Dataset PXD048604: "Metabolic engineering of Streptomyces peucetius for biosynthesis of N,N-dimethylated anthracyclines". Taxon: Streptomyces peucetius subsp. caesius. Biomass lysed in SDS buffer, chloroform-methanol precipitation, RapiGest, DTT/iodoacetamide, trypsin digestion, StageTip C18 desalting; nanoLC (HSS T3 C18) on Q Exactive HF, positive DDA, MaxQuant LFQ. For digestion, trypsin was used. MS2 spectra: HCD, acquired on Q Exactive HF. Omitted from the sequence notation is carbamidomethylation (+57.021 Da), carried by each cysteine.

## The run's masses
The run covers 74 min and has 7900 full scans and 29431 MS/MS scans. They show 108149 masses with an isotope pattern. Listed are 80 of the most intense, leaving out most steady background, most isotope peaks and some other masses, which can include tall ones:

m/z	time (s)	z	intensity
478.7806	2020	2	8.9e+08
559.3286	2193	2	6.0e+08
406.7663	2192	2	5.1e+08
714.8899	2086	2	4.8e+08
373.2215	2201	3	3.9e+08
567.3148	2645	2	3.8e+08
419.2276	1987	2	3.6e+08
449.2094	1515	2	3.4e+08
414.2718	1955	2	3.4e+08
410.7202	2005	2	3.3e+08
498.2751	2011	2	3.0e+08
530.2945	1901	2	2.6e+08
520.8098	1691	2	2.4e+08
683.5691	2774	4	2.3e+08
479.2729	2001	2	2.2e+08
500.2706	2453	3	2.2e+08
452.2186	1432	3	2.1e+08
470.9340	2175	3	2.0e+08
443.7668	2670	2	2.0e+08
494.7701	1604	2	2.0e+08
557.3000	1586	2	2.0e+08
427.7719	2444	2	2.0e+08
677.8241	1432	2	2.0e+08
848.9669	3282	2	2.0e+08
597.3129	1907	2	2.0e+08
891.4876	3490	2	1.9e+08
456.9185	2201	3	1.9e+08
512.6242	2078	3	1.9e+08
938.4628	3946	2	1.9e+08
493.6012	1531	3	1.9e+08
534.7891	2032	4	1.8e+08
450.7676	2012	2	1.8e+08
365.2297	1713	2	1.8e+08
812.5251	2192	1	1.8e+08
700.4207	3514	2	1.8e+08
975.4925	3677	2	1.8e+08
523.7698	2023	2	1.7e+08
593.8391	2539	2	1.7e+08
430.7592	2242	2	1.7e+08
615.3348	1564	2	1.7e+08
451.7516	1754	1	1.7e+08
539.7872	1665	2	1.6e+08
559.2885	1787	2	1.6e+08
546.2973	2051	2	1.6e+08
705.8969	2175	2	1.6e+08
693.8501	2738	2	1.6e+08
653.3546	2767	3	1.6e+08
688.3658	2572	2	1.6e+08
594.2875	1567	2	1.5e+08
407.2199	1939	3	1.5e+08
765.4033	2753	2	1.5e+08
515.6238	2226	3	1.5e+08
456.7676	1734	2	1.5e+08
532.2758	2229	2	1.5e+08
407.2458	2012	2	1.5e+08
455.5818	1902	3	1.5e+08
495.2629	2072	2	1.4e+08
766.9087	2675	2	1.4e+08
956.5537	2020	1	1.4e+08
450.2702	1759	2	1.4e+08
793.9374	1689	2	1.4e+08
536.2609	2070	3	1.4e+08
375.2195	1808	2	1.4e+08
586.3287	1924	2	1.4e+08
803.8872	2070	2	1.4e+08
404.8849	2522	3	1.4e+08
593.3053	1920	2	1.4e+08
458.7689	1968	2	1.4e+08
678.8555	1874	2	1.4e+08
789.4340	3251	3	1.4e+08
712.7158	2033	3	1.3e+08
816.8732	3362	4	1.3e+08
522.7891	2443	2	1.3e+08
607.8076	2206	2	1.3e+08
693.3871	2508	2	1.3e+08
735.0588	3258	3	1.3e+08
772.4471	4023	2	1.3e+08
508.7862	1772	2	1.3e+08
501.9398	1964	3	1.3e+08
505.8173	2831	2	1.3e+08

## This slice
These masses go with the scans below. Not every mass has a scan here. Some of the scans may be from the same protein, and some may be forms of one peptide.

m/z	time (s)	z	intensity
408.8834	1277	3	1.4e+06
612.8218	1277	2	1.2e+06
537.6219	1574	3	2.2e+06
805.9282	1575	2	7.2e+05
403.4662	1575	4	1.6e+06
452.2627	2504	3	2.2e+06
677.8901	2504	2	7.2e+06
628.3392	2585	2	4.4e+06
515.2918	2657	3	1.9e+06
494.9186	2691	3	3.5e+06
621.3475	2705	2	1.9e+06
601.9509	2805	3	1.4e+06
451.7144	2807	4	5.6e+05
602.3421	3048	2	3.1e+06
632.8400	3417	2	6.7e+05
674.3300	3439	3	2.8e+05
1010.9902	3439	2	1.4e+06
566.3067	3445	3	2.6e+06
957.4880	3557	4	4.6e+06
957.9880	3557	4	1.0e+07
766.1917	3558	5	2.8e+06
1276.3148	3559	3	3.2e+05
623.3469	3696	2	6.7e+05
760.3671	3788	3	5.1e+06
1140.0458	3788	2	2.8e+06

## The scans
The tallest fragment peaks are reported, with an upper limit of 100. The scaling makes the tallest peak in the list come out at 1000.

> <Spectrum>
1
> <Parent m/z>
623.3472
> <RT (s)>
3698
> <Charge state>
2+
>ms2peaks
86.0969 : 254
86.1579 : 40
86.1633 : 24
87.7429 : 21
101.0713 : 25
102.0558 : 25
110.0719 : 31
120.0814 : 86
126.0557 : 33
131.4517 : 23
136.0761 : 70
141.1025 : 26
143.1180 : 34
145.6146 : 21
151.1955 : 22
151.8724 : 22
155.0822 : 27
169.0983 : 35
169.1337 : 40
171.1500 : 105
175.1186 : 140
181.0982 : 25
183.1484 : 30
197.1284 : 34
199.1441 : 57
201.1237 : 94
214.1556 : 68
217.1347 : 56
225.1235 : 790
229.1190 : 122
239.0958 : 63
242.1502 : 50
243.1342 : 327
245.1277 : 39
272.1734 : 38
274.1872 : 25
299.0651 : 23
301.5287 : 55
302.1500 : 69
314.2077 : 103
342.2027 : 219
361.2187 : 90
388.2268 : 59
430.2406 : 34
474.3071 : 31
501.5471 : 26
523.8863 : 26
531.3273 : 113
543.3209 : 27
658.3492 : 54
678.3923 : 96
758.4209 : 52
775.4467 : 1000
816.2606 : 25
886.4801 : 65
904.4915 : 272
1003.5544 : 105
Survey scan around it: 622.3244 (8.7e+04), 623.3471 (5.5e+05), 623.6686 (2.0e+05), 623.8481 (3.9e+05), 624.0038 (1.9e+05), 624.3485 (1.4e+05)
Candidates: {"(ac)-TVVEPFGLSVR": "almost certain"}
Source protein: Polyprenyl synthetase family protein (OGH68_21310, A0ABY6IDF1)
Ion assignments: 86.0969 is L/I immonium, 102.0558 is E immonium, 120.0814 is F immonium, 171.1500 is int. VV-CO, 175.1186 is y1, 199.1441 is int. VV, 201.1237 is int. LS, 217.1347 is int. PF-CO, 225.1235 is b2-H2O, 229.1190 is int. VE, 243.1342 is b2, 245.1277 is int. PF, 274.1872 is y2, 302.1500 is int. PFG, 314.2077 is a3, 342.2027 is b3, 361.2187 is y3, 388.2268 is y7 2+, 474.3071 is y4, 531.3273 is y5, 678.3923 is y6, 758.4209 is y7-NH3, 775.4467 is y7, 886.4801 is y8-H2O, 904.4915 is y8, 1003.5544 is y9

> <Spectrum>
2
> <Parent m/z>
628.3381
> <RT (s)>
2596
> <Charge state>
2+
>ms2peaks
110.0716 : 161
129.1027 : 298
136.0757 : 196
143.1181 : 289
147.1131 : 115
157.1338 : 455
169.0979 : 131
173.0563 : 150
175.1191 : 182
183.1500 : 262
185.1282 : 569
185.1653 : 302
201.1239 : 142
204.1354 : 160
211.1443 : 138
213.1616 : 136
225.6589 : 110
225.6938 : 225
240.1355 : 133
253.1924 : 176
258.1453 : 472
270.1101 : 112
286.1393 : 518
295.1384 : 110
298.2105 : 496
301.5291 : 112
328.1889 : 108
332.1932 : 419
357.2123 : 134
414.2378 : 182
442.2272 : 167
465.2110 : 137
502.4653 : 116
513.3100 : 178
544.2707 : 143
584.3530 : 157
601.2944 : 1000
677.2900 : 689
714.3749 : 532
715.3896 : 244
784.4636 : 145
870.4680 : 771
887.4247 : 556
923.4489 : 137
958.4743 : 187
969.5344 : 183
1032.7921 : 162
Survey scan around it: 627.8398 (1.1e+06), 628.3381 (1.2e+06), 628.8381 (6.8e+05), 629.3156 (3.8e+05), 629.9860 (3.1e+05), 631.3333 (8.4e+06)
Candidates: {"ALLAPLPDCSAK": "more likely than not"}
Source protein: Polyprenyl synthetase family protein (OGH68_21310, A0ABY6IDF1), if the peptide is right
Ion assignments: 129.1027 is y1-H2O, 147.1131 is y1, 157.1338 is a2, 185.1282 is b2, 201.1239 is y2-NH3, 298.2105 is b3, 465.2110 is y4, 677.2900 is y6, 887.4247 is y8, 958.4743 is y9

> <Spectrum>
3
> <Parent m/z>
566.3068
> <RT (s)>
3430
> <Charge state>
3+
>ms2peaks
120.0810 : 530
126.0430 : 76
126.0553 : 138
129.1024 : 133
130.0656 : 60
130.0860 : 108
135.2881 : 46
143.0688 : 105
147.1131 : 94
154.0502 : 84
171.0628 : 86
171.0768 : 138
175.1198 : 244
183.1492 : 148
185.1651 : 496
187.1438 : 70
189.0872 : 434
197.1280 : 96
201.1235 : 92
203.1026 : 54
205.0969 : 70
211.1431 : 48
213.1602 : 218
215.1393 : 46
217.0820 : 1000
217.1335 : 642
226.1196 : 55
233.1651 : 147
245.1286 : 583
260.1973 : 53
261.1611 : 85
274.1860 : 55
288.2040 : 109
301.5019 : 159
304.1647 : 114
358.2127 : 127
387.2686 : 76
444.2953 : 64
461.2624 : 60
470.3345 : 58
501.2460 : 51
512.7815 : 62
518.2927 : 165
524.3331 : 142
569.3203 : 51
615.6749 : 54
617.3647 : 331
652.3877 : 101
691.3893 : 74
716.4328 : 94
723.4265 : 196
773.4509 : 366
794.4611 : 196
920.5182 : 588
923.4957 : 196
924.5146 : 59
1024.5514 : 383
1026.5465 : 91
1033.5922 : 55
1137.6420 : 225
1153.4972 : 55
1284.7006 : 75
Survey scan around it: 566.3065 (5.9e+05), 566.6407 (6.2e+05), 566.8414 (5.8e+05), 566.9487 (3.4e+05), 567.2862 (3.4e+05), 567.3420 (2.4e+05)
Candidates: {"SEVPFITEAAQHLVR": "almost certain"}
Source protein: Polyprenyl synthetase family protein (OGH68_21310, A0ABY6IDF1)
Ion assignments: 120.0810 is F immonium, 175.1198 is y1, 189.0872 is a2, 217.0820 is b2, 274.1860 is y2, 358.2127 is int. PFI, 387.2686 is y3, 512.7815 is y9 2+, 524.3331 is y4, 569.3203 is y10 2+, 652.3877 is y5, 691.3893 is y12 2+, 723.4265 is y6, 794.4611 is y7, 923.4957 is y8, 1024.5514 is y9, 1137.6420 is y10, 1284.7006 is y11
Likely interfering peptide: VLFGVVTELR (2+), giving 213.1602 is b2, 288.2040 is y2, 518.2927 is y4, 617.3647 is y5, 716.4328 is b7, 773.4509 is y7, 920.5182 is y8

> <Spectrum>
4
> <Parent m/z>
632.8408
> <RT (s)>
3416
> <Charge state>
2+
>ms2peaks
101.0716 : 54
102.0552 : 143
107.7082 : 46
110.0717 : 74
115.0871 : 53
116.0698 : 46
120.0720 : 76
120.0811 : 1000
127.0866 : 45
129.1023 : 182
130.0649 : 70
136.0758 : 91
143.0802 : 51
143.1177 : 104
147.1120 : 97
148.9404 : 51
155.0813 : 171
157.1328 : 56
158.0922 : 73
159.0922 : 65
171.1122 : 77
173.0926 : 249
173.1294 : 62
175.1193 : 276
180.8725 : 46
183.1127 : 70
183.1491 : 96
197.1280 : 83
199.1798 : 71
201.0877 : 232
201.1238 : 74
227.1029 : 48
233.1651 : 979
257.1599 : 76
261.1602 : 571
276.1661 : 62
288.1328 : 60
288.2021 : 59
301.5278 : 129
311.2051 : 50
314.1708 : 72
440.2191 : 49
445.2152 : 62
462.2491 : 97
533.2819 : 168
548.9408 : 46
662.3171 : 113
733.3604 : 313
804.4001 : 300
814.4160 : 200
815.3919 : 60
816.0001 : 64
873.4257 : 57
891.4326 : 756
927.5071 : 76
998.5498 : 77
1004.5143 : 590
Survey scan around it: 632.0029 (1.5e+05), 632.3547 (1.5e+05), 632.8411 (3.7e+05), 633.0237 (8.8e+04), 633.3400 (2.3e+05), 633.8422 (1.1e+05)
Candidates: {"FLLSAAEAWTR": "almost certain"}
Ion assignments: 102.0552 is E immonium, 115.0871 is int. AA-CO, 120.0811 is F immonium, 143.0802 is int. AA, 158.0922 is y1-NH3, 159.0922 is W immonium, 173.0926 is int. AE-CO, 173.1294 is int. LS-CO, 175.1193 is y1, 183.1127 is int. LS-H2O, 201.0877 is int. AE, 201.1238 is int. LS, 233.1651 is a2, 261.1602 is b2, 276.1661 is y2, 288.1328 is int. WT, 445.2152 is y3-NH3, 462.2491 is y3, 533.2819 is y4, 662.3171 is y5, 733.3604 is y6, 804.4001 is y7, 873.4257 is y8-H2O, 891.4326 is y8, 1004.5143 is y9

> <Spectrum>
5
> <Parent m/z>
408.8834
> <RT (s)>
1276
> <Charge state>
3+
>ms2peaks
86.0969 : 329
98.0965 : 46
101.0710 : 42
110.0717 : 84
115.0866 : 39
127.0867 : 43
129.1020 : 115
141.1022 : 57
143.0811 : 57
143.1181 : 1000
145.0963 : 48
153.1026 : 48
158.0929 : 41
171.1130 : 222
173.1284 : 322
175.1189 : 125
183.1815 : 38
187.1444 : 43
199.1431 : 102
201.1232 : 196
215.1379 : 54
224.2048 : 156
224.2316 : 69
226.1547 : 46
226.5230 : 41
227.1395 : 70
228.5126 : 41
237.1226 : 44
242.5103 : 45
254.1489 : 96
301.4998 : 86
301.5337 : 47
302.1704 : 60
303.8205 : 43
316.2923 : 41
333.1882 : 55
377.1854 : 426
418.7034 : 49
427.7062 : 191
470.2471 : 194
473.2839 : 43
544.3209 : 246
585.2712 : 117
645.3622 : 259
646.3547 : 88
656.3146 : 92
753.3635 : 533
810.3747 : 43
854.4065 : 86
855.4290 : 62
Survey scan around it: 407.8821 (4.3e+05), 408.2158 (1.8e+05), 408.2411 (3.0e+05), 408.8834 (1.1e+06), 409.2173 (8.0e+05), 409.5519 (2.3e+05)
Candidates: {"VASLTPADHASR": "almost certain"}
Ion assignments: 86.0969 is L/I immonium, 110.0717 is H immonium, 143.1181 is a2, 153.1026 is b2-H2O, 158.0929 is y1-NH3, 171.1130 is b2, 173.1284 is int. SL-CO, 175.1189 is y1, 187.1444 is int. LT-CO, 201.1232 is int. SL, 215.1379 is int. LT, 302.1704 is int. SLT, 333.1882 is y3, 377.1854 is y7 2+, 418.7034 is y8-H2O 2+, 427.7062 is y8 2+, 470.2471 is y4, 585.2712 is y5, 656.3146 is y6, 753.3635 is y7, 854.4065 is y8

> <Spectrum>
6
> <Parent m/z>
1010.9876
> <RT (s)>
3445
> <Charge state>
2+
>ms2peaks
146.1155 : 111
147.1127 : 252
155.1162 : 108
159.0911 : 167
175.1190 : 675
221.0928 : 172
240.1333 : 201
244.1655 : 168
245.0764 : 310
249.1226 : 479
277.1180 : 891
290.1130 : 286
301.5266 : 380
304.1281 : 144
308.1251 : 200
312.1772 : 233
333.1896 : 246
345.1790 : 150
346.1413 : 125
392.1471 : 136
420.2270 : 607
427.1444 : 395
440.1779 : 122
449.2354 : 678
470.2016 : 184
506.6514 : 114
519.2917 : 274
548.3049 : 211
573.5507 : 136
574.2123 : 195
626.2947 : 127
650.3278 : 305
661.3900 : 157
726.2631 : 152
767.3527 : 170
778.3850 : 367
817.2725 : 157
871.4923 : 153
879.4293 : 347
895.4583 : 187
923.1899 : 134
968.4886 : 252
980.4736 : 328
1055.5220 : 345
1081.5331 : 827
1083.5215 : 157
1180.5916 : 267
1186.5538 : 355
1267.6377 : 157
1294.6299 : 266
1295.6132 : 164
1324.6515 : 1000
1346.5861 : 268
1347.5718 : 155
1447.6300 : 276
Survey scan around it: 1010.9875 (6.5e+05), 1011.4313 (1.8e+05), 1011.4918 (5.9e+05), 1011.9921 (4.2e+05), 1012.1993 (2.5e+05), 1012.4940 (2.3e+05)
Candidates: {"FEYGSLGSVTTTGAMVSWK": "almost certain"}
Ion assignments: 147.1127 is y1, 159.0911 is W immonium, 221.0928 is int. YG, 249.1226 is a2, 277.1180 is b2, 290.1130 is int. YGS-H2O, 308.1251 is int. YGS, 333.1896 is y2, 420.2270 is y3, 440.1779 is b3, 519.2917 is y4, 650.3278 is y5, 778.3850 is y7, 879.4293 is y8, 980.4736 is y9, 1081.5331 is y10, 1180.5916 is y11, 1267.6377 is y12, 1324.6515 is y13

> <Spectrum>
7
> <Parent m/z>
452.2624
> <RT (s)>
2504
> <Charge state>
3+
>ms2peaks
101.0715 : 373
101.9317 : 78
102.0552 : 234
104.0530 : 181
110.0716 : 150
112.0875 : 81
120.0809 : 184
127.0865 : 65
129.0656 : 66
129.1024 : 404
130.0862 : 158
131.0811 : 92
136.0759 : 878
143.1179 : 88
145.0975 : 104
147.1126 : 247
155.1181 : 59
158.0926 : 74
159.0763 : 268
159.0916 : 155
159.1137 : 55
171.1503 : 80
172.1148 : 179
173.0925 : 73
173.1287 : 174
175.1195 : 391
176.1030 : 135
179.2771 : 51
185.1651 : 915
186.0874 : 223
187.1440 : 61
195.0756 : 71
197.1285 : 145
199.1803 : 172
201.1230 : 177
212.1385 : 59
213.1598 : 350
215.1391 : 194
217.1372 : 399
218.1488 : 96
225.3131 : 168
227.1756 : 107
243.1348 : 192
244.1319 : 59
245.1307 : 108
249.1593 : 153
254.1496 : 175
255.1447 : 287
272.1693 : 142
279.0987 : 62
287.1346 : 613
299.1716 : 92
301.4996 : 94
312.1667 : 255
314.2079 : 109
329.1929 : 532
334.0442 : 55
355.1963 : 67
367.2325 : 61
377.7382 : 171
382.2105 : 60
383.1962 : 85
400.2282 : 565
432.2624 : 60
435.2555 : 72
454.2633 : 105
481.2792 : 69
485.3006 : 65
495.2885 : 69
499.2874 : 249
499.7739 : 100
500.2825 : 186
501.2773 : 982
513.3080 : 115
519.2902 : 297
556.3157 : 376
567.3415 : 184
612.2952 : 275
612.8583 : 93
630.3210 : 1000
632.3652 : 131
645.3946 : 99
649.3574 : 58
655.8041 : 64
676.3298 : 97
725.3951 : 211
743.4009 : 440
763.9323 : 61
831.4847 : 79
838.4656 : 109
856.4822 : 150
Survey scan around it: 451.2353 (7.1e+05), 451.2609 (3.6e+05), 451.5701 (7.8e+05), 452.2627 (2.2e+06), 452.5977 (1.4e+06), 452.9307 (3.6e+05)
Candidates: {"LVTGQILETAGPR": "almost certain"}
Source protein: Polyprenyl synthetase family protein (OGH68_21310, A0ABY6IDF1)
Ion assignments: 101.0715 is Q immonium, 102.0552 is E immonium, 112.0875 is R-NH3 immonium, 158.0926 is y1-NH3, 175.1195 is y1, 185.1651 is a2, 213.1598 is b2, 255.1447 is y2-NH3, 272.1693 is y2, 287.1346 is int. TGQ, 299.1716 is int. GQI, 312.1667 is y3-NH3, 314.2079 is b3, 329.1929 is y3, 400.2282 is y4, 481.2792 is b5-H2O, 499.2874 is b5, 501.2773 is y5, 630.3210 is y6, 725.3951 is y7-H2O, 743.4009 is y7, 838.4656 is y8-H2O, 856.4822 is y8

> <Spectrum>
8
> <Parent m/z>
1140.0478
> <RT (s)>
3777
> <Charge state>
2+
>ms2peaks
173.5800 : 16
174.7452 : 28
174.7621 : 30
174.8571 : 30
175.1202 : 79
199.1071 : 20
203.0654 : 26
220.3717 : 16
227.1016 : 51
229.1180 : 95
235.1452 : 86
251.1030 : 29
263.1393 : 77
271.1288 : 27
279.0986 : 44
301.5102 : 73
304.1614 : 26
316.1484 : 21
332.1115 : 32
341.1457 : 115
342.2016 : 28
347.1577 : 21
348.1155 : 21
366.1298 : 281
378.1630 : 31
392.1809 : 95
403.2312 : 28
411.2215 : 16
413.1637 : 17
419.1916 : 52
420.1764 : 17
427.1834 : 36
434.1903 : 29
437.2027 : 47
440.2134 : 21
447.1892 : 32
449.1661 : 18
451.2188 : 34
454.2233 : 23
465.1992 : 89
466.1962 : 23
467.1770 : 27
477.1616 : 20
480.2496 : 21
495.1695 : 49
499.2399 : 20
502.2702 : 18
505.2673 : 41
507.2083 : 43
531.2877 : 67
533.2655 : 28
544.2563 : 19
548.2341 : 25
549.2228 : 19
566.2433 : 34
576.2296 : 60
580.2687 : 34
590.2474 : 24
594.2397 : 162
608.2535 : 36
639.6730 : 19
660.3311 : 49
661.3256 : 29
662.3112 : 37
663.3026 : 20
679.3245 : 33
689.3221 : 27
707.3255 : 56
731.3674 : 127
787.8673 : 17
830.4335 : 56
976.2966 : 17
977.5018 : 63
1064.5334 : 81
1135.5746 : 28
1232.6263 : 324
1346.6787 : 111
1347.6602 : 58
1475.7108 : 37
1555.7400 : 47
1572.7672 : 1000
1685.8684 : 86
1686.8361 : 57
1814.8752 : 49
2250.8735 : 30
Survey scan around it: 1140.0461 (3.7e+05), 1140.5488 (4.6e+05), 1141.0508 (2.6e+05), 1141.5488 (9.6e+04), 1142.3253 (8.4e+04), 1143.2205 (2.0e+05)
Candidates: {"SDYVELPENPASFVAEQVER": "almost certain"}
Ion assignments: 175.1202 is y1, 199.1071 is int. PE-CO, 203.0654 is b2, 227.1016 is int. PE, 229.1180 is int. VE, 235.1452 is int. YV-CO, 251.1030 is int. DY-CO, 263.1393 is int. YV, 279.0986 is int. DY, 304.1614 is y2, 341.1457 is int. PEN, 342.2016 is int. VEL, 348.1155 is b3-H2O, 366.1298 is b3, 378.1630 is int. DYV, 392.1809 is int. YVE, 403.2312 is y3, 437.2027 is a4, 447.1892 is b4-H2O, 465.1992 is b4, 505.2673 is int. YVEL, 507.2083 is int. DYVE, 531.2877 is y4, 566.2433 is a5, 576.2296 is b5-H2O, 594.2397 is b5, 660.3311 is y5, 679.3245 is a6, 707.3255 is b6, 731.3674 is y6, 830.4335 is y7, 977.5018 is y8, 1064.5334 is y9, 1135.5746 is y10, 1232.6263 is y11, 1346.6787 is y12, 1475.7108 is y13, 1555.7400 is y14-NH3, 1572.7672 is y14, 1814.8752 is y16

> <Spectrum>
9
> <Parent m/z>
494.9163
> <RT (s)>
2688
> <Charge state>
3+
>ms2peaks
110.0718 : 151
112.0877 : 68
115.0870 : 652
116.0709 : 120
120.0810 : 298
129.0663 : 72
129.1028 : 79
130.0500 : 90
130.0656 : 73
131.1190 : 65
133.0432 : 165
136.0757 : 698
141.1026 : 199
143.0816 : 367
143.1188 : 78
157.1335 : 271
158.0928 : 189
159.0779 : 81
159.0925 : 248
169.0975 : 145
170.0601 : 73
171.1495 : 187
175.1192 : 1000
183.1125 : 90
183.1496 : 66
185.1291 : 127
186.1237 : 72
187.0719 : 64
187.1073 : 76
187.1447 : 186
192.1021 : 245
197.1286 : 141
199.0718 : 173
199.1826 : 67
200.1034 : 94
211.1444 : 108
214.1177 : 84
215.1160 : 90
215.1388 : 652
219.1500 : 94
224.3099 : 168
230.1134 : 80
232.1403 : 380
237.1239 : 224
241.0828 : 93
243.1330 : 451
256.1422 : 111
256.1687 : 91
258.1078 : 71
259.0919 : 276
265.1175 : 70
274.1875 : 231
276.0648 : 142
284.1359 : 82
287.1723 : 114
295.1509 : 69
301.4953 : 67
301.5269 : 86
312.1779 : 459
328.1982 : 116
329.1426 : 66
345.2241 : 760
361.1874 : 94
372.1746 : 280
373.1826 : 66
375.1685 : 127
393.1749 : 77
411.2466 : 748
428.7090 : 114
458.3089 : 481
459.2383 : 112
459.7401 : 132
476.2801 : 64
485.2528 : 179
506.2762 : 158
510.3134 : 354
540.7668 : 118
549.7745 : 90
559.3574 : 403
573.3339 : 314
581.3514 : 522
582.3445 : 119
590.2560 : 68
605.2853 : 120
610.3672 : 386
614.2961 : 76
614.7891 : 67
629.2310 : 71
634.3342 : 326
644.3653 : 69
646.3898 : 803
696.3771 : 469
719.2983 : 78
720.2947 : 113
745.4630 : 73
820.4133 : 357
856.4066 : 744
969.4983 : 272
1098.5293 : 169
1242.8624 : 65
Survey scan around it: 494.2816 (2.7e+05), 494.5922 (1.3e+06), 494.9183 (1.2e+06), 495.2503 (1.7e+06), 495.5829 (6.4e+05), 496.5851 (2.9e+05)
Candidates: {"AALEELCDAVVHR": "almost certain"}
Source protein: Polyprenyl synthetase family protein (OGH68_21310, A0ABY6IDF1)
Ion assignments: 110.0718 is H immonium, 112.0877 is R-NH3 immonium, 115.0870 is a2, 133.0432 is C(cam) immonium, 143.0816 is b2, 158.0928 is y1-NH3, 175.1192 is y1, 256.1687 is b3, 295.1509 is y2-NH3, 312.1779 is y2, 372.1746 is int. LEE, 411.2466 is y3, 428.7090 is y7 2+, 485.2528 is y8 2+, 510.3134 is y4, 540.7668 is y9-H2O 2+, 549.7745 is y9 2+, 581.3514 is y5, 605.2853 is y10-H2O 2+, 614.2961 is y10 2+, 696.3771 is y6, 856.4066 is y7, 969.4983 is y8, 1098.5293 is y9

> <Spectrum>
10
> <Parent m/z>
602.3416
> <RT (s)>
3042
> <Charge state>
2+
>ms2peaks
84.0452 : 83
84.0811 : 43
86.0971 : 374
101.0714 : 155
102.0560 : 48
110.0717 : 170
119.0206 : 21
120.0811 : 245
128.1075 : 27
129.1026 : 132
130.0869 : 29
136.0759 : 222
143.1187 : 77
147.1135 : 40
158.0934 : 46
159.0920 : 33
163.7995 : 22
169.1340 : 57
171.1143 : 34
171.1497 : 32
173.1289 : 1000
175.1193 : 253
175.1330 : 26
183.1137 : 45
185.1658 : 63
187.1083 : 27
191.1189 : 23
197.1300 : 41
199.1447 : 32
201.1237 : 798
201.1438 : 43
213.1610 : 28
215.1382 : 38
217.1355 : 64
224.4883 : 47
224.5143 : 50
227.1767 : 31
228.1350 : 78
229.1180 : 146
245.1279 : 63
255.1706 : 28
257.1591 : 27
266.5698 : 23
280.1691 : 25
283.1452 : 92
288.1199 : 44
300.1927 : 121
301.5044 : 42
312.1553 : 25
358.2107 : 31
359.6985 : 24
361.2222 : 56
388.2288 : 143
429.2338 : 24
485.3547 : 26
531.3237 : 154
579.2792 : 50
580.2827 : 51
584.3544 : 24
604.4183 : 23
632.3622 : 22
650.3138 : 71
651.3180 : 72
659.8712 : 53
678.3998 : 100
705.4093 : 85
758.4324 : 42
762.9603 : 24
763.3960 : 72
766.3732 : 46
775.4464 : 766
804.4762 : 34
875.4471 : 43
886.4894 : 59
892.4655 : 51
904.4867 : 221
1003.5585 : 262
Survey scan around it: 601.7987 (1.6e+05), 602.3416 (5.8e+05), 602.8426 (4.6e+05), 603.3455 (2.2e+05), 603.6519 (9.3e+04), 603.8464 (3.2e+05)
Relative to scan 1, the neutral mass is about 42.01 Da lighter. The peaks in common include scan 1's y1, y3, y5, y6, y7, y7 2+, y8 and y9. Shifted by that mass: that scan's b2 to 201.1237, b3 to 300.1927.
Candidates: {"TVVEPFGLSVR": "almost certain"}
Source protein: Polyprenyl synthetase family protein (OGH68_21310, A0ABY6IDF1)
Ion assignments: 84.0452 is E-H2O immonium, 86.0971 is L/I immonium, 102.0560 is E immonium, 120.0811 is F immonium, 143.1187 is int. GL-CO, 158.0934 is y1-NH3, 171.1143 is int. GL, 171.1497 is int. VV-CO, 173.1289 is a2, 175.1193 is y1, 183.1137 is b2-H2O, 187.1083 is int. SV, 199.1447 is int. VV, 201.1237 is b2, 217.1355 is int. PF-CO, 229.1180 is int. VE, 245.1279 is int. PF, 257.1591 is y2-NH3, 300.1927 is b3, 361.2222 is y3, 388.2288 is y7 2+, 429.2338 is b4, 531.3237 is y5, 678.3998 is y6, 758.4324 is y7-NH3, 775.4464 is y7, 886.4894 is y8-H2O, 904.4867 is y8, 1003.5585 is y9

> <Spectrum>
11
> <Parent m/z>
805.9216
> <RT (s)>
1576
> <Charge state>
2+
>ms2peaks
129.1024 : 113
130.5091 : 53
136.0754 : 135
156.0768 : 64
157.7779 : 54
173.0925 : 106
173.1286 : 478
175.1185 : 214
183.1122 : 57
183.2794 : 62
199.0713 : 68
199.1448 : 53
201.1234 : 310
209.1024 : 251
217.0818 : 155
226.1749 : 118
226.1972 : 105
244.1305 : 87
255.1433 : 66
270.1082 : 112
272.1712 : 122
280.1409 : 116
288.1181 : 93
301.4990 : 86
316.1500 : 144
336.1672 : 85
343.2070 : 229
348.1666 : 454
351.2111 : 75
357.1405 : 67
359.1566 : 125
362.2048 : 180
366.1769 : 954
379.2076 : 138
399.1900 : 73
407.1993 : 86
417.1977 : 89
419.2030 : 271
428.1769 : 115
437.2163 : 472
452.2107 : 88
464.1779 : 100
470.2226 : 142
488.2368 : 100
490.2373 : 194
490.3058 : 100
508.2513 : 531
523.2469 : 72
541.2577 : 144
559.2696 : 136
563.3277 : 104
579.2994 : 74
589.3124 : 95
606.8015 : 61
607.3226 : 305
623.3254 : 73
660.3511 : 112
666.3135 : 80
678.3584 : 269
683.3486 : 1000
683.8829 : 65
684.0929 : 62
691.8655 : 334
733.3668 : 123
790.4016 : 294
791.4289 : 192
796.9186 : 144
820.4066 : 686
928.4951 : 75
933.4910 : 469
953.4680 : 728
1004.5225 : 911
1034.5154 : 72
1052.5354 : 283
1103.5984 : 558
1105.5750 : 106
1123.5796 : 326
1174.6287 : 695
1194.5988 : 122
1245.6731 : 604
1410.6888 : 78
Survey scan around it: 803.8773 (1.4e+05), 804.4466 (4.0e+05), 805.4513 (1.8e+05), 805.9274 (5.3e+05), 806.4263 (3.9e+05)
Candidates: {"EVHAAVALHPNEAPR": "highly likely"}
Ion assignments: 175.1185 is y1, 201.1234 is a2, 209.1024 is int. HA, 255.1433 is y2-NH3, 272.1712 is y2, 280.1409 is int. HAA, 343.2070 is y3, 348.1666 is b3-H2O, 366.1769 is b3, 379.2076 is int. VHAA, 419.2030 is b4-H2O, 437.2163 is b4, 490.2373 is b5-H2O, 508.2513 is b5, 579.2994 is y11-NH3 2+, 589.3124 is b6-H2O, 607.3226 is b6, 660.3511 is b7-H2O, 666.3135 is y6-NH3, 678.3584 is b7, 683.3486 is y6, 691.8655 is y13 2+, 791.4289 is b8, 796.9186 is precursor-H2O 2+, 820.4066 is y7, 928.4951 is b9, 933.4910 is y8, 1004.5225 is y9, 1103.5984 is y10, 1174.6287 is y11, 1245.6731 is y12

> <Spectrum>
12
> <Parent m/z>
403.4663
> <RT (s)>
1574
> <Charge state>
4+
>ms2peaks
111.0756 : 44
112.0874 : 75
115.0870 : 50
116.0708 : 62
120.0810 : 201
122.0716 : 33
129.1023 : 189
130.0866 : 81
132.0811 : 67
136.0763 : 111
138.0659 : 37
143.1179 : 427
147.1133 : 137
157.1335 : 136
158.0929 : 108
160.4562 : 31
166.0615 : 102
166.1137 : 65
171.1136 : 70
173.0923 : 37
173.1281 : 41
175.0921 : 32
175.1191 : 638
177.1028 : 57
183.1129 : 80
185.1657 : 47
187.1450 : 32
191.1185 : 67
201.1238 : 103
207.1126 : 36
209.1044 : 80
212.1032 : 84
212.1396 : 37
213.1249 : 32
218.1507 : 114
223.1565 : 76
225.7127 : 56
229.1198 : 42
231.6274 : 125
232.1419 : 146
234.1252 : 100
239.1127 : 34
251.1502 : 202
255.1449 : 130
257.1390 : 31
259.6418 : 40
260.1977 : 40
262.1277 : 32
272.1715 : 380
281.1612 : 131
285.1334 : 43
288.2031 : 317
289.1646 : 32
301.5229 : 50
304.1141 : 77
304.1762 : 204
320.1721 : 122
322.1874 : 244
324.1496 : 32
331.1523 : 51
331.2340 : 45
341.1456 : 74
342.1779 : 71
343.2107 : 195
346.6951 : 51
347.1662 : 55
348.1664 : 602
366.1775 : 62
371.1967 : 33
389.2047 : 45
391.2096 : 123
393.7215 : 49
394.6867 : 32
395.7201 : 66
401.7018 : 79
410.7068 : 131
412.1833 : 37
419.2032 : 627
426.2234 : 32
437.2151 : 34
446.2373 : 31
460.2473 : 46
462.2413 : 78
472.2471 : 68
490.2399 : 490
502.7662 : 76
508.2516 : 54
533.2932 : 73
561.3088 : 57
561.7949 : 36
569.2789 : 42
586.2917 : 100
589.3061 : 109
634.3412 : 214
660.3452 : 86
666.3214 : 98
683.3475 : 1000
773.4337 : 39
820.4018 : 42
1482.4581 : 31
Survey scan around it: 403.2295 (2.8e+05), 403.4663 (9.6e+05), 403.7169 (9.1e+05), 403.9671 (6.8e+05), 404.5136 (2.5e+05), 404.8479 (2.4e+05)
Same neutral mass as scan 11, at another charge and at about the same time. Shared peaks include scan 11's b3, b4, b5, y1, y2, y3, y6 and y7.
Candidates: {"EVHAAVALHPNEAPR": "almost certain"}
Ion assignments: 112.0874 is R-NH3 immonium, 143.1179 is int. AV-CO, 158.0929 is y1-NH3, 171.1136 is int. AV, 175.1191 is y1, 201.1238 is a2, 209.1044 is int. HA, 212.1032 is int. PN, 223.1565 is int. LH-CO, 229.1198 is b2, 251.1502 is int. LH, 255.1449 is y2-NH3, 272.1715 is y2, 322.1874 is int. ALH, 341.1456 is int. PNE, 342.1779 is y6 2+, 343.2107 is y3, 348.1664 is b3-H2O, 366.1775 is b3, 401.7018 is y7-H2O 2+, 410.7068 is y7 2+, 412.1833 is int. PNEA, 419.2032 is b4-H2O, 437.2151 is b4, 472.2471 is y4, 490.2399 is b5-H2O, 502.7662 is y9 2+, 508.2516 is b5, 586.2917 is y5, 589.3061 is b6-H2O, 660.3452 is b7-H2O, 666.3214 is y6-NH3, 683.3475 is y6, 773.4337 is b8-H2O, 820.4018 is y7

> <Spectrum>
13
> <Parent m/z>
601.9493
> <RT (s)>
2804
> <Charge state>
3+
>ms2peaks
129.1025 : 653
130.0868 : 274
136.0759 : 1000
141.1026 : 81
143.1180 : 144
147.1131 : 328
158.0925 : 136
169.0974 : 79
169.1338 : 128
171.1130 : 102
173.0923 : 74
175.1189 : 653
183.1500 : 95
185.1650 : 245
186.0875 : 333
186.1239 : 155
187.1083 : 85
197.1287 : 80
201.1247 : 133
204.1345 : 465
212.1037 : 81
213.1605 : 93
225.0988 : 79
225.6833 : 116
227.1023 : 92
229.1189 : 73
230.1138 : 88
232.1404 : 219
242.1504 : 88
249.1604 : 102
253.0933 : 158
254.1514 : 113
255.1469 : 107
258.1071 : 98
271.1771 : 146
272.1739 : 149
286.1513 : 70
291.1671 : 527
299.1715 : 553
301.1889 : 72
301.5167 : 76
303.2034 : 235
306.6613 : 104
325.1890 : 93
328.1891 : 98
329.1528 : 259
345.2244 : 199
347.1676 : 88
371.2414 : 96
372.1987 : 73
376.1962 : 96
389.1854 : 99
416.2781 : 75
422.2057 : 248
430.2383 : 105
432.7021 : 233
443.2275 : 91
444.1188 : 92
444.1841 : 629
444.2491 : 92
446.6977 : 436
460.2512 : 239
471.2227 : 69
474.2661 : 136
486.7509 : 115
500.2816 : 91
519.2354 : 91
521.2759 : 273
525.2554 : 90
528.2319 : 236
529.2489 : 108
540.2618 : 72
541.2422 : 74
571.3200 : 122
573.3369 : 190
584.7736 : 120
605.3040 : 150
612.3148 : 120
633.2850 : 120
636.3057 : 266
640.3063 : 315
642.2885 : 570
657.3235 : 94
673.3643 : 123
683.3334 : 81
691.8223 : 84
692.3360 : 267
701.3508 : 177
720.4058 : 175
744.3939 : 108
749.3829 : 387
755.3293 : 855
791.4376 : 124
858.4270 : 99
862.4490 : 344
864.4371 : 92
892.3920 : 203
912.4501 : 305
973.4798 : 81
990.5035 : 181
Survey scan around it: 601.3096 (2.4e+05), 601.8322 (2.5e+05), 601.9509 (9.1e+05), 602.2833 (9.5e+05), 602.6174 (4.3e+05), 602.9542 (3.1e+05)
Candidates: {"DGRDPVDHYLDVMSGK": "almost certain"}
Source protein: Polyprenyl synthetase family protein (OGH68_21310, A0ABY6IDF1)
Ion assignments: 129.1025 is y1-H2O, 130.0868 is y1-NH3, 136.0759 is Y immonium, 147.1131 is y1, 169.1338 is int. PV-CO, 186.1239 is y2-H2O, 187.1083 is y2-NH3, 197.1287 is int. PV, 201.1247 is int. LD-CO, 204.1345 is y2, 225.0988 is int. DH-CO, 229.1189 is int. LD, 253.0933 is int. DH, 291.1671 is y3, 328.1891 is int. LDV, 422.2057 is y4, 444.1841 is b4, 446.6977 is b8 2+, 521.2759 is y5, 525.2554 is y9 2+, 528.2319 is b9 2+, 541.2422 is b5, 584.7736 is b10 2+, 612.3148 is a6, 633.2850 is b11-H2O 2+, 636.3057 is y6, 640.3063 is b6, 642.2885 is b11 2+, 691.8223 is b12 2+, 749.3829 is y7, 755.3293 is b7, 892.3920 is b8, 912.4501 is y8
Likely interfering peptide: VIQGLSMAIDR (2+), giving 175.1189 is y1, 213.1605 is b2, 474.2661 is y4, 605.3040 is y5, 692.3360 is y6, 862.4490 is y8, 990.5035 is y9

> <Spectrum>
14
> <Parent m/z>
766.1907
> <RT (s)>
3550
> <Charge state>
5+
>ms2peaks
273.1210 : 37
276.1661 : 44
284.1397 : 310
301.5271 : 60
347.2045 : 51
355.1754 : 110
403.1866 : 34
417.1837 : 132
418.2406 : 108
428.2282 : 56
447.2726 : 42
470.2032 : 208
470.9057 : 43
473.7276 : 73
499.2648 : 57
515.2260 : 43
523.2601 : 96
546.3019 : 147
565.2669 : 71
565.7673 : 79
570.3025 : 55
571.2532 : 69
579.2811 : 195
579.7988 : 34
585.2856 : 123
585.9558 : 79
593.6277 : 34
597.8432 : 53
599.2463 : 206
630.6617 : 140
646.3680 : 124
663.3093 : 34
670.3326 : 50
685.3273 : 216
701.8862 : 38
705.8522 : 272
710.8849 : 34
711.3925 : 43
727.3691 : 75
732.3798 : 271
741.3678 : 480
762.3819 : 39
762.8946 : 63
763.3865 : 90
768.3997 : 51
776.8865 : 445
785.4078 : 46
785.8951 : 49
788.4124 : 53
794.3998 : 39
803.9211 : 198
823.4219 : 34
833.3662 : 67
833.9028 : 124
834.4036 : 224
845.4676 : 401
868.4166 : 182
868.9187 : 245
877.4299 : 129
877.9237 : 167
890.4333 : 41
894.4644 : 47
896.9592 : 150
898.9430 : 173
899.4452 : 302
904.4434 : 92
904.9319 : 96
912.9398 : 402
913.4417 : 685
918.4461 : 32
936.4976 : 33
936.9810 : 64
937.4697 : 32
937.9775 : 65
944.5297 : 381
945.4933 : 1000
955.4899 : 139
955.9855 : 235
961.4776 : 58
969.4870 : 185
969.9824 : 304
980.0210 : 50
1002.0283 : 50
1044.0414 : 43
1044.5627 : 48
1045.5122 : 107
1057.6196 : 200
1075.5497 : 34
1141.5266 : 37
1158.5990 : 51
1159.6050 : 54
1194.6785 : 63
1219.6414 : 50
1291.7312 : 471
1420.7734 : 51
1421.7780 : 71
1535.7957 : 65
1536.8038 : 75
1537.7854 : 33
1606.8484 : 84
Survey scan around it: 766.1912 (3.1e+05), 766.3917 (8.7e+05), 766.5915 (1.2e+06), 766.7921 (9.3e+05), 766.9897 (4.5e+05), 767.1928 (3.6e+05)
Candidates: {"RAAEAADCAGRPLAAANSALPWADEPHLVLWQAATR": "almost certain"}
Ion assignments: 273.1210 is int. ANS, 276.1661 is y2, 284.1397 is int. PW, 347.2045 is y3, 355.1754 is int. PWA, 418.2406 is y4, 428.2282 is b4, 447.2726 is int. PHLV, 470.2032 is int. PWAD, 470.9057 is b14 3+, 499.2648 is b5, 546.3019 is y5, 565.2669 is b11 2+, 565.7673 is b11 2+ isotope, 570.3025 is b6, 585.2856 is b18 3+, 597.8432 is y10 2+, 599.2463 is int. PWADE, 630.6617 is y16 3+, 646.3680 is y11 2+, 670.3326 is b13 2+, 685.3273 is b7, 701.8862 is y12-H2O 2+, 705.8522 is b14 2+, 710.8849 is y12 2+, 711.3925 is y12 2+ isotope, 732.3798 is y6, 741.3678 is b15 2+, 768.3997 is y13 2+, 776.8865 is b16 2+, 803.9211 is y14 2+, 833.9028 is b17 2+, 834.4036 is b17 2+ isotope, 845.4676 is y7, 868.4166 is b18-H2O 2+, 868.9187 is b18-NH3 2+, 877.4299 is b18 2+, 877.9237 is b18 2+ isotope, 896.9592 is y15 2+, 904.4434 is b19-NH3 2+, 912.9398 is b19 2+, 913.4417 is b19 2+ isotope, 936.4976 is y16-H2O 2+, 936.9810 is y16-NH3 2+, 944.5297 is y8, 945.4933 is y16 2+, 969.4870 is b20 2+, 969.9824 is b20 2+ isotope, 1002.0283 is y17 2+, 1057.6196 is y9, 1194.6785 is y10, 1291.7312 is y11, 1420.7734 is y12, 1421.7780 is y12 isotope, 1535.7957 is y13, 1536.8038 is y13 isotope, 1606.8484 is y14

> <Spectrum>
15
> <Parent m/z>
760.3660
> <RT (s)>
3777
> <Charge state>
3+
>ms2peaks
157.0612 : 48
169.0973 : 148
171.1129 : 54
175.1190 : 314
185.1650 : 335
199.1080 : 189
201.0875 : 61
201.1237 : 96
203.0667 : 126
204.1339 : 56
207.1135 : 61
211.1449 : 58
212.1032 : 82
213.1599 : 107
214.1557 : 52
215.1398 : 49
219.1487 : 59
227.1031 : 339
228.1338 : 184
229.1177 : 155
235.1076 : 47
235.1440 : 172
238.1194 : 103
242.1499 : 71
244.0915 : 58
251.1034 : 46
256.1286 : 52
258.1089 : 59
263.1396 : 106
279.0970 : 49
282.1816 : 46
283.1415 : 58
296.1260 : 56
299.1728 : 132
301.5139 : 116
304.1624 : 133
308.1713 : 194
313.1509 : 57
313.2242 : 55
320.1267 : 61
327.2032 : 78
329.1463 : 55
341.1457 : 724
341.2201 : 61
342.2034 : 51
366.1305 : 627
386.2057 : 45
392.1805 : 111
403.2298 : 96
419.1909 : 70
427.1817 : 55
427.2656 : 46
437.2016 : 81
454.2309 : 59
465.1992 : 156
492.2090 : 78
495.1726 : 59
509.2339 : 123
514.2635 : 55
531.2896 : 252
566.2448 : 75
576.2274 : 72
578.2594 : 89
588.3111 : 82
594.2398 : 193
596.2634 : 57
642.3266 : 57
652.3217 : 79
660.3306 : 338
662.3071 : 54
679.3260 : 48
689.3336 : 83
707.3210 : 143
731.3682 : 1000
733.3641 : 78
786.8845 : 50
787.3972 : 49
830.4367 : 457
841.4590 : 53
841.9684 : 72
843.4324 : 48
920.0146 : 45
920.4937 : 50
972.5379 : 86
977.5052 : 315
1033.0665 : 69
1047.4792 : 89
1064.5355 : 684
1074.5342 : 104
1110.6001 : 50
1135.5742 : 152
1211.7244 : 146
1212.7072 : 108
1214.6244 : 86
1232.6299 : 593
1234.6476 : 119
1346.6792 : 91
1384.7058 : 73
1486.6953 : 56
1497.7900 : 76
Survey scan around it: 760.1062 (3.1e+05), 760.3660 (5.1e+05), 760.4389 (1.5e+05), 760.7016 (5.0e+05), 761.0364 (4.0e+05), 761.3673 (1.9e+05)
The same neutral mass as scan 8, at another charge and at about the same time. Recurring here: scan 8's y5, y6, y7, y8, y9, y10, y11 and y12.
Candidates: {"SDYVELPENPASFVAEQVER": "almost certain"}
Ion assignments: 169.0973 is int. PA, 171.1129 is int. VA, 175.1190 is y1, 199.1080 is int. PE-CO, 201.0875 is int. AE, 201.1237 is int. VE-CO, 203.0667 is b2, 207.1135 is int. SF-CO, 211.1449 is int. LP, 212.1032 is int. NP, 227.1031 is int. PE, 228.1338 is int. QV, 229.1177 is int. VE, 235.1076 is int. SF, 235.1440 is int. YV-CO, 238.1194 is int. PAS-H2O, 244.0915 is int. EN, 251.1034 is int. DY-CO, 256.1286 is int. PAS, 258.1089 is int. EQ, 263.1396 is int. YV, 279.0970 is int. DY, 283.1415 is int. NPA, 304.1624 is y2, 329.1463 is int. AEQ, 341.1457 is int. PEN, 342.2034 is int. VEL, 366.1305 is b3, 386.2057 is y3-NH3, 392.1805 is int. YVE, 403.2298 is y3, 437.2016 is a4, 454.2309 is int. LPEN, 465.1992 is b4, 509.2339 is int. PENPA, 514.2635 is y4-NH3, 531.2896 is y4, 566.2448 is a5, 576.2274 is b5-H2O, 594.2398 is b5, 596.2634 is int. PENPAS, 642.3266 is y5-H2O, 660.3306 is y5, 679.3260 is a6, 707.3210 is b6, 731.3682 is y6, 786.8845 is y14 2+, 830.4367 is y7, 843.4324 is y15 2+, 977.5052 is y8, 1064.5355 is y9, 1135.5742 is y10, 1214.6244 is y11-H2O, 1232.6299 is y11, 1346.6792 is y12

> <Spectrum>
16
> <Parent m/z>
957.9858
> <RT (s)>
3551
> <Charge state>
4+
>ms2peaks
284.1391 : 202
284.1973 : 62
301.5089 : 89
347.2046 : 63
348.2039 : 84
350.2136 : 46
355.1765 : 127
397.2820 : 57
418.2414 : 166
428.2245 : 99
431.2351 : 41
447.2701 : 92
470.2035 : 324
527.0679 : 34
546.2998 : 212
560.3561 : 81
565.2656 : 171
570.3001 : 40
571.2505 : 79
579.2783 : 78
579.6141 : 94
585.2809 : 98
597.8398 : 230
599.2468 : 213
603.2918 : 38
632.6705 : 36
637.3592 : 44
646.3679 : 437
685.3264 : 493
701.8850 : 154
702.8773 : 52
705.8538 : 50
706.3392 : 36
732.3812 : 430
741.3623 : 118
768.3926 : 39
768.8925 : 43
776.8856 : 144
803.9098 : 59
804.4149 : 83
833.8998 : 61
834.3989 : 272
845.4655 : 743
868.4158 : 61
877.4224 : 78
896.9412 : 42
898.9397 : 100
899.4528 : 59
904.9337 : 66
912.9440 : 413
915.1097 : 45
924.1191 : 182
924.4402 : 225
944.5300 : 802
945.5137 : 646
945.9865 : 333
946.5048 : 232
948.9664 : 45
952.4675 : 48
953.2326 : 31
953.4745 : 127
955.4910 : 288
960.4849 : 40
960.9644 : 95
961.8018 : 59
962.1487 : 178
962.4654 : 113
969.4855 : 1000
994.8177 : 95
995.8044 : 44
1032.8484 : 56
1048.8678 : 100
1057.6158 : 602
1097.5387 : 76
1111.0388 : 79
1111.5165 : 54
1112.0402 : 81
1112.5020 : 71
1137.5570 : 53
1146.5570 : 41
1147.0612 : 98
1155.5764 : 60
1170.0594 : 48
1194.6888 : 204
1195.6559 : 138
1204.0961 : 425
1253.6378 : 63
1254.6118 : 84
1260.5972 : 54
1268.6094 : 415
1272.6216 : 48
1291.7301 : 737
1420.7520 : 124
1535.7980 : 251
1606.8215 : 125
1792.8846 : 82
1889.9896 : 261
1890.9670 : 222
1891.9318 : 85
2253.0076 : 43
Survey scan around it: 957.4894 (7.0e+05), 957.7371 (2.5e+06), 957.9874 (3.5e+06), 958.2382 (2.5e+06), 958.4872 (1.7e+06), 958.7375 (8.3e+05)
Candidates: {"RAAEAADCAGRPLAAANSALPWADEPHLVLWQAATR via the M+2 peak": "almost certain"}
Ion assignments: 284.1391 is int. PW, 347.2046 is y3, 348.2039 is int. PHL, 355.1765 is int. PWA, 418.2414 is y4, 428.2245 is b4, 447.2701 is int. PHLV, 470.2035 is int. PWAD, 546.2998 is y5, 560.3561 is int. PHLVL, 565.2656 is b11 2+, 570.3001 is b6, 585.2809 is b18 3+, 597.8398 is y10 2+, 599.2468 is int. PWADE, 637.3592 is y11-H2O 2+, 646.3679 is y11 2+, 685.3264 is b7, 701.8850 is y12-H2O 2+, 705.8538 is b14 2+, 732.3812 is y6, 741.3623 is b15 2+, 768.3926 is y13 2+, 768.8925 is y13 2+ isotope, 776.8856 is b16 2+, 803.9098 is y14 2+, 804.4149 is y14 2+ isotope, 833.8998 is b17 2+, 834.3989 is b17 2+ isotope, 845.4655 is y7, 868.4158 is b18-H2O 2+, 877.4224 is b18 2+, 912.9440 is b19 2+, 924.1191 is b27 3+, 944.5300 is y8, 953.2326 is precursor-NH3 4+, 960.4849 is b20-H2O 2+, 960.9644 is b20-NH3 2+, 961.8018 is b28 3+, 969.4855 is b20 2+, 994.8177 is b29 3+, 1057.6158 is y9, 1111.0388 is b22 2+, 1111.5165 is b11-H2O, 1112.5020 is b11-NH3, 1137.5570 is b23-H2O 2+, 1146.5570 is b23 2+, 1147.0612 is b23 2+ isotope, 1194.6888 is y10, 1204.0961 is b24 2+, 1268.6094 is b25 2+, 1291.7301 is y11, 1420.7520 is y12, 1535.7980 is y13, 1606.8215 is y14, 1792.8846 is y15, 1889.9896 is y16

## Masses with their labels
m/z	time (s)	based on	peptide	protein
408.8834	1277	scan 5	VASLTPADHASR	-
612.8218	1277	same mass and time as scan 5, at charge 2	VASLTPADHASR	-
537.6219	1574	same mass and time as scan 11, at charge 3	EVHAAVALHPNEAPR	-
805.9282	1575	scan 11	EVHAAVALHPNEAPR	-
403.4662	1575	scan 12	EVHAAVALHPNEAPR	-
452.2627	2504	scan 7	LVTGQILETAGPR	Polyprenyl synthetase family protein (A0ABY6IDF1)
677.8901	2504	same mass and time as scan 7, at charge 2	LVTGQILETAGPR	Polyprenyl synthetase family protein (A0ABY6IDF1)
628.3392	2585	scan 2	ALLAPLPDCSAK (uncertain)	Polyprenyl synthetase family protein (A0ABY6IDF1), if the peptide is right
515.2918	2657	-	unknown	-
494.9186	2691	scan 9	AALEELCDAVVHR	Polyprenyl synthetase family protein (A0ABY6IDF1)
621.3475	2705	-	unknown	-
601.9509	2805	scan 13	DGRDPVDHYLDVMSGK	Polyprenyl synthetase family protein (A0ABY6IDF1)
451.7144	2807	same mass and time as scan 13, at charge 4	DGRDPVDHYLDVMSGK	Polyprenyl synthetase family protein (A0ABY6IDF1)
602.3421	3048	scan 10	TVVEPFGLSVR	Polyprenyl synthetase family protein (A0ABY6IDF1)
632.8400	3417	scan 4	FLLSAAEAWTR	-
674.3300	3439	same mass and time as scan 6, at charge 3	FEYGSLGSVTTTGAMVSWK	-
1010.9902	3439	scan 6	FEYGSLGSVTTTGAMVSWK	-
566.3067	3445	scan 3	SEVPFITEAAQHLVR	Polyprenyl synthetase family protein (A0ABY6IDF1)
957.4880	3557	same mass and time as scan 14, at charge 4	RAAEAADCAGRPLAAANSALPWADEPHLVLWQAATR	-
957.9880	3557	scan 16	RAAEAADCAGRPLAAANSALPWADEPHLVLWQAATR via the M+2 peak	-
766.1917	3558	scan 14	RAAEAADCAGRPLAAANSALPWADEPHLVLWQAATR	-
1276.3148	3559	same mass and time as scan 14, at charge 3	RAAEAADCAGRPLAAANSALPWADEPHLVLWQAATR	-
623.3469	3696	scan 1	(ac)-TVVEPFGLSVR	Polyprenyl synthetase family protein (A0ABY6IDF1)
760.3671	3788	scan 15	SDYVELPENPASFVAEQVER	-
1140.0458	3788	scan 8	SDYVELPENPASFVAEQVER	-

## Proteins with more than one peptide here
- Scans 1, 3, 7, 9, 10 and 13: 5 peptides of Polyprenyl synthetase family protein (OGH68_21310, A0ABY6IDF1). These scans cover residues 2-12, 37-51, 151-179 and 322-334 of its 336 residues. Scan 2 may belong here too.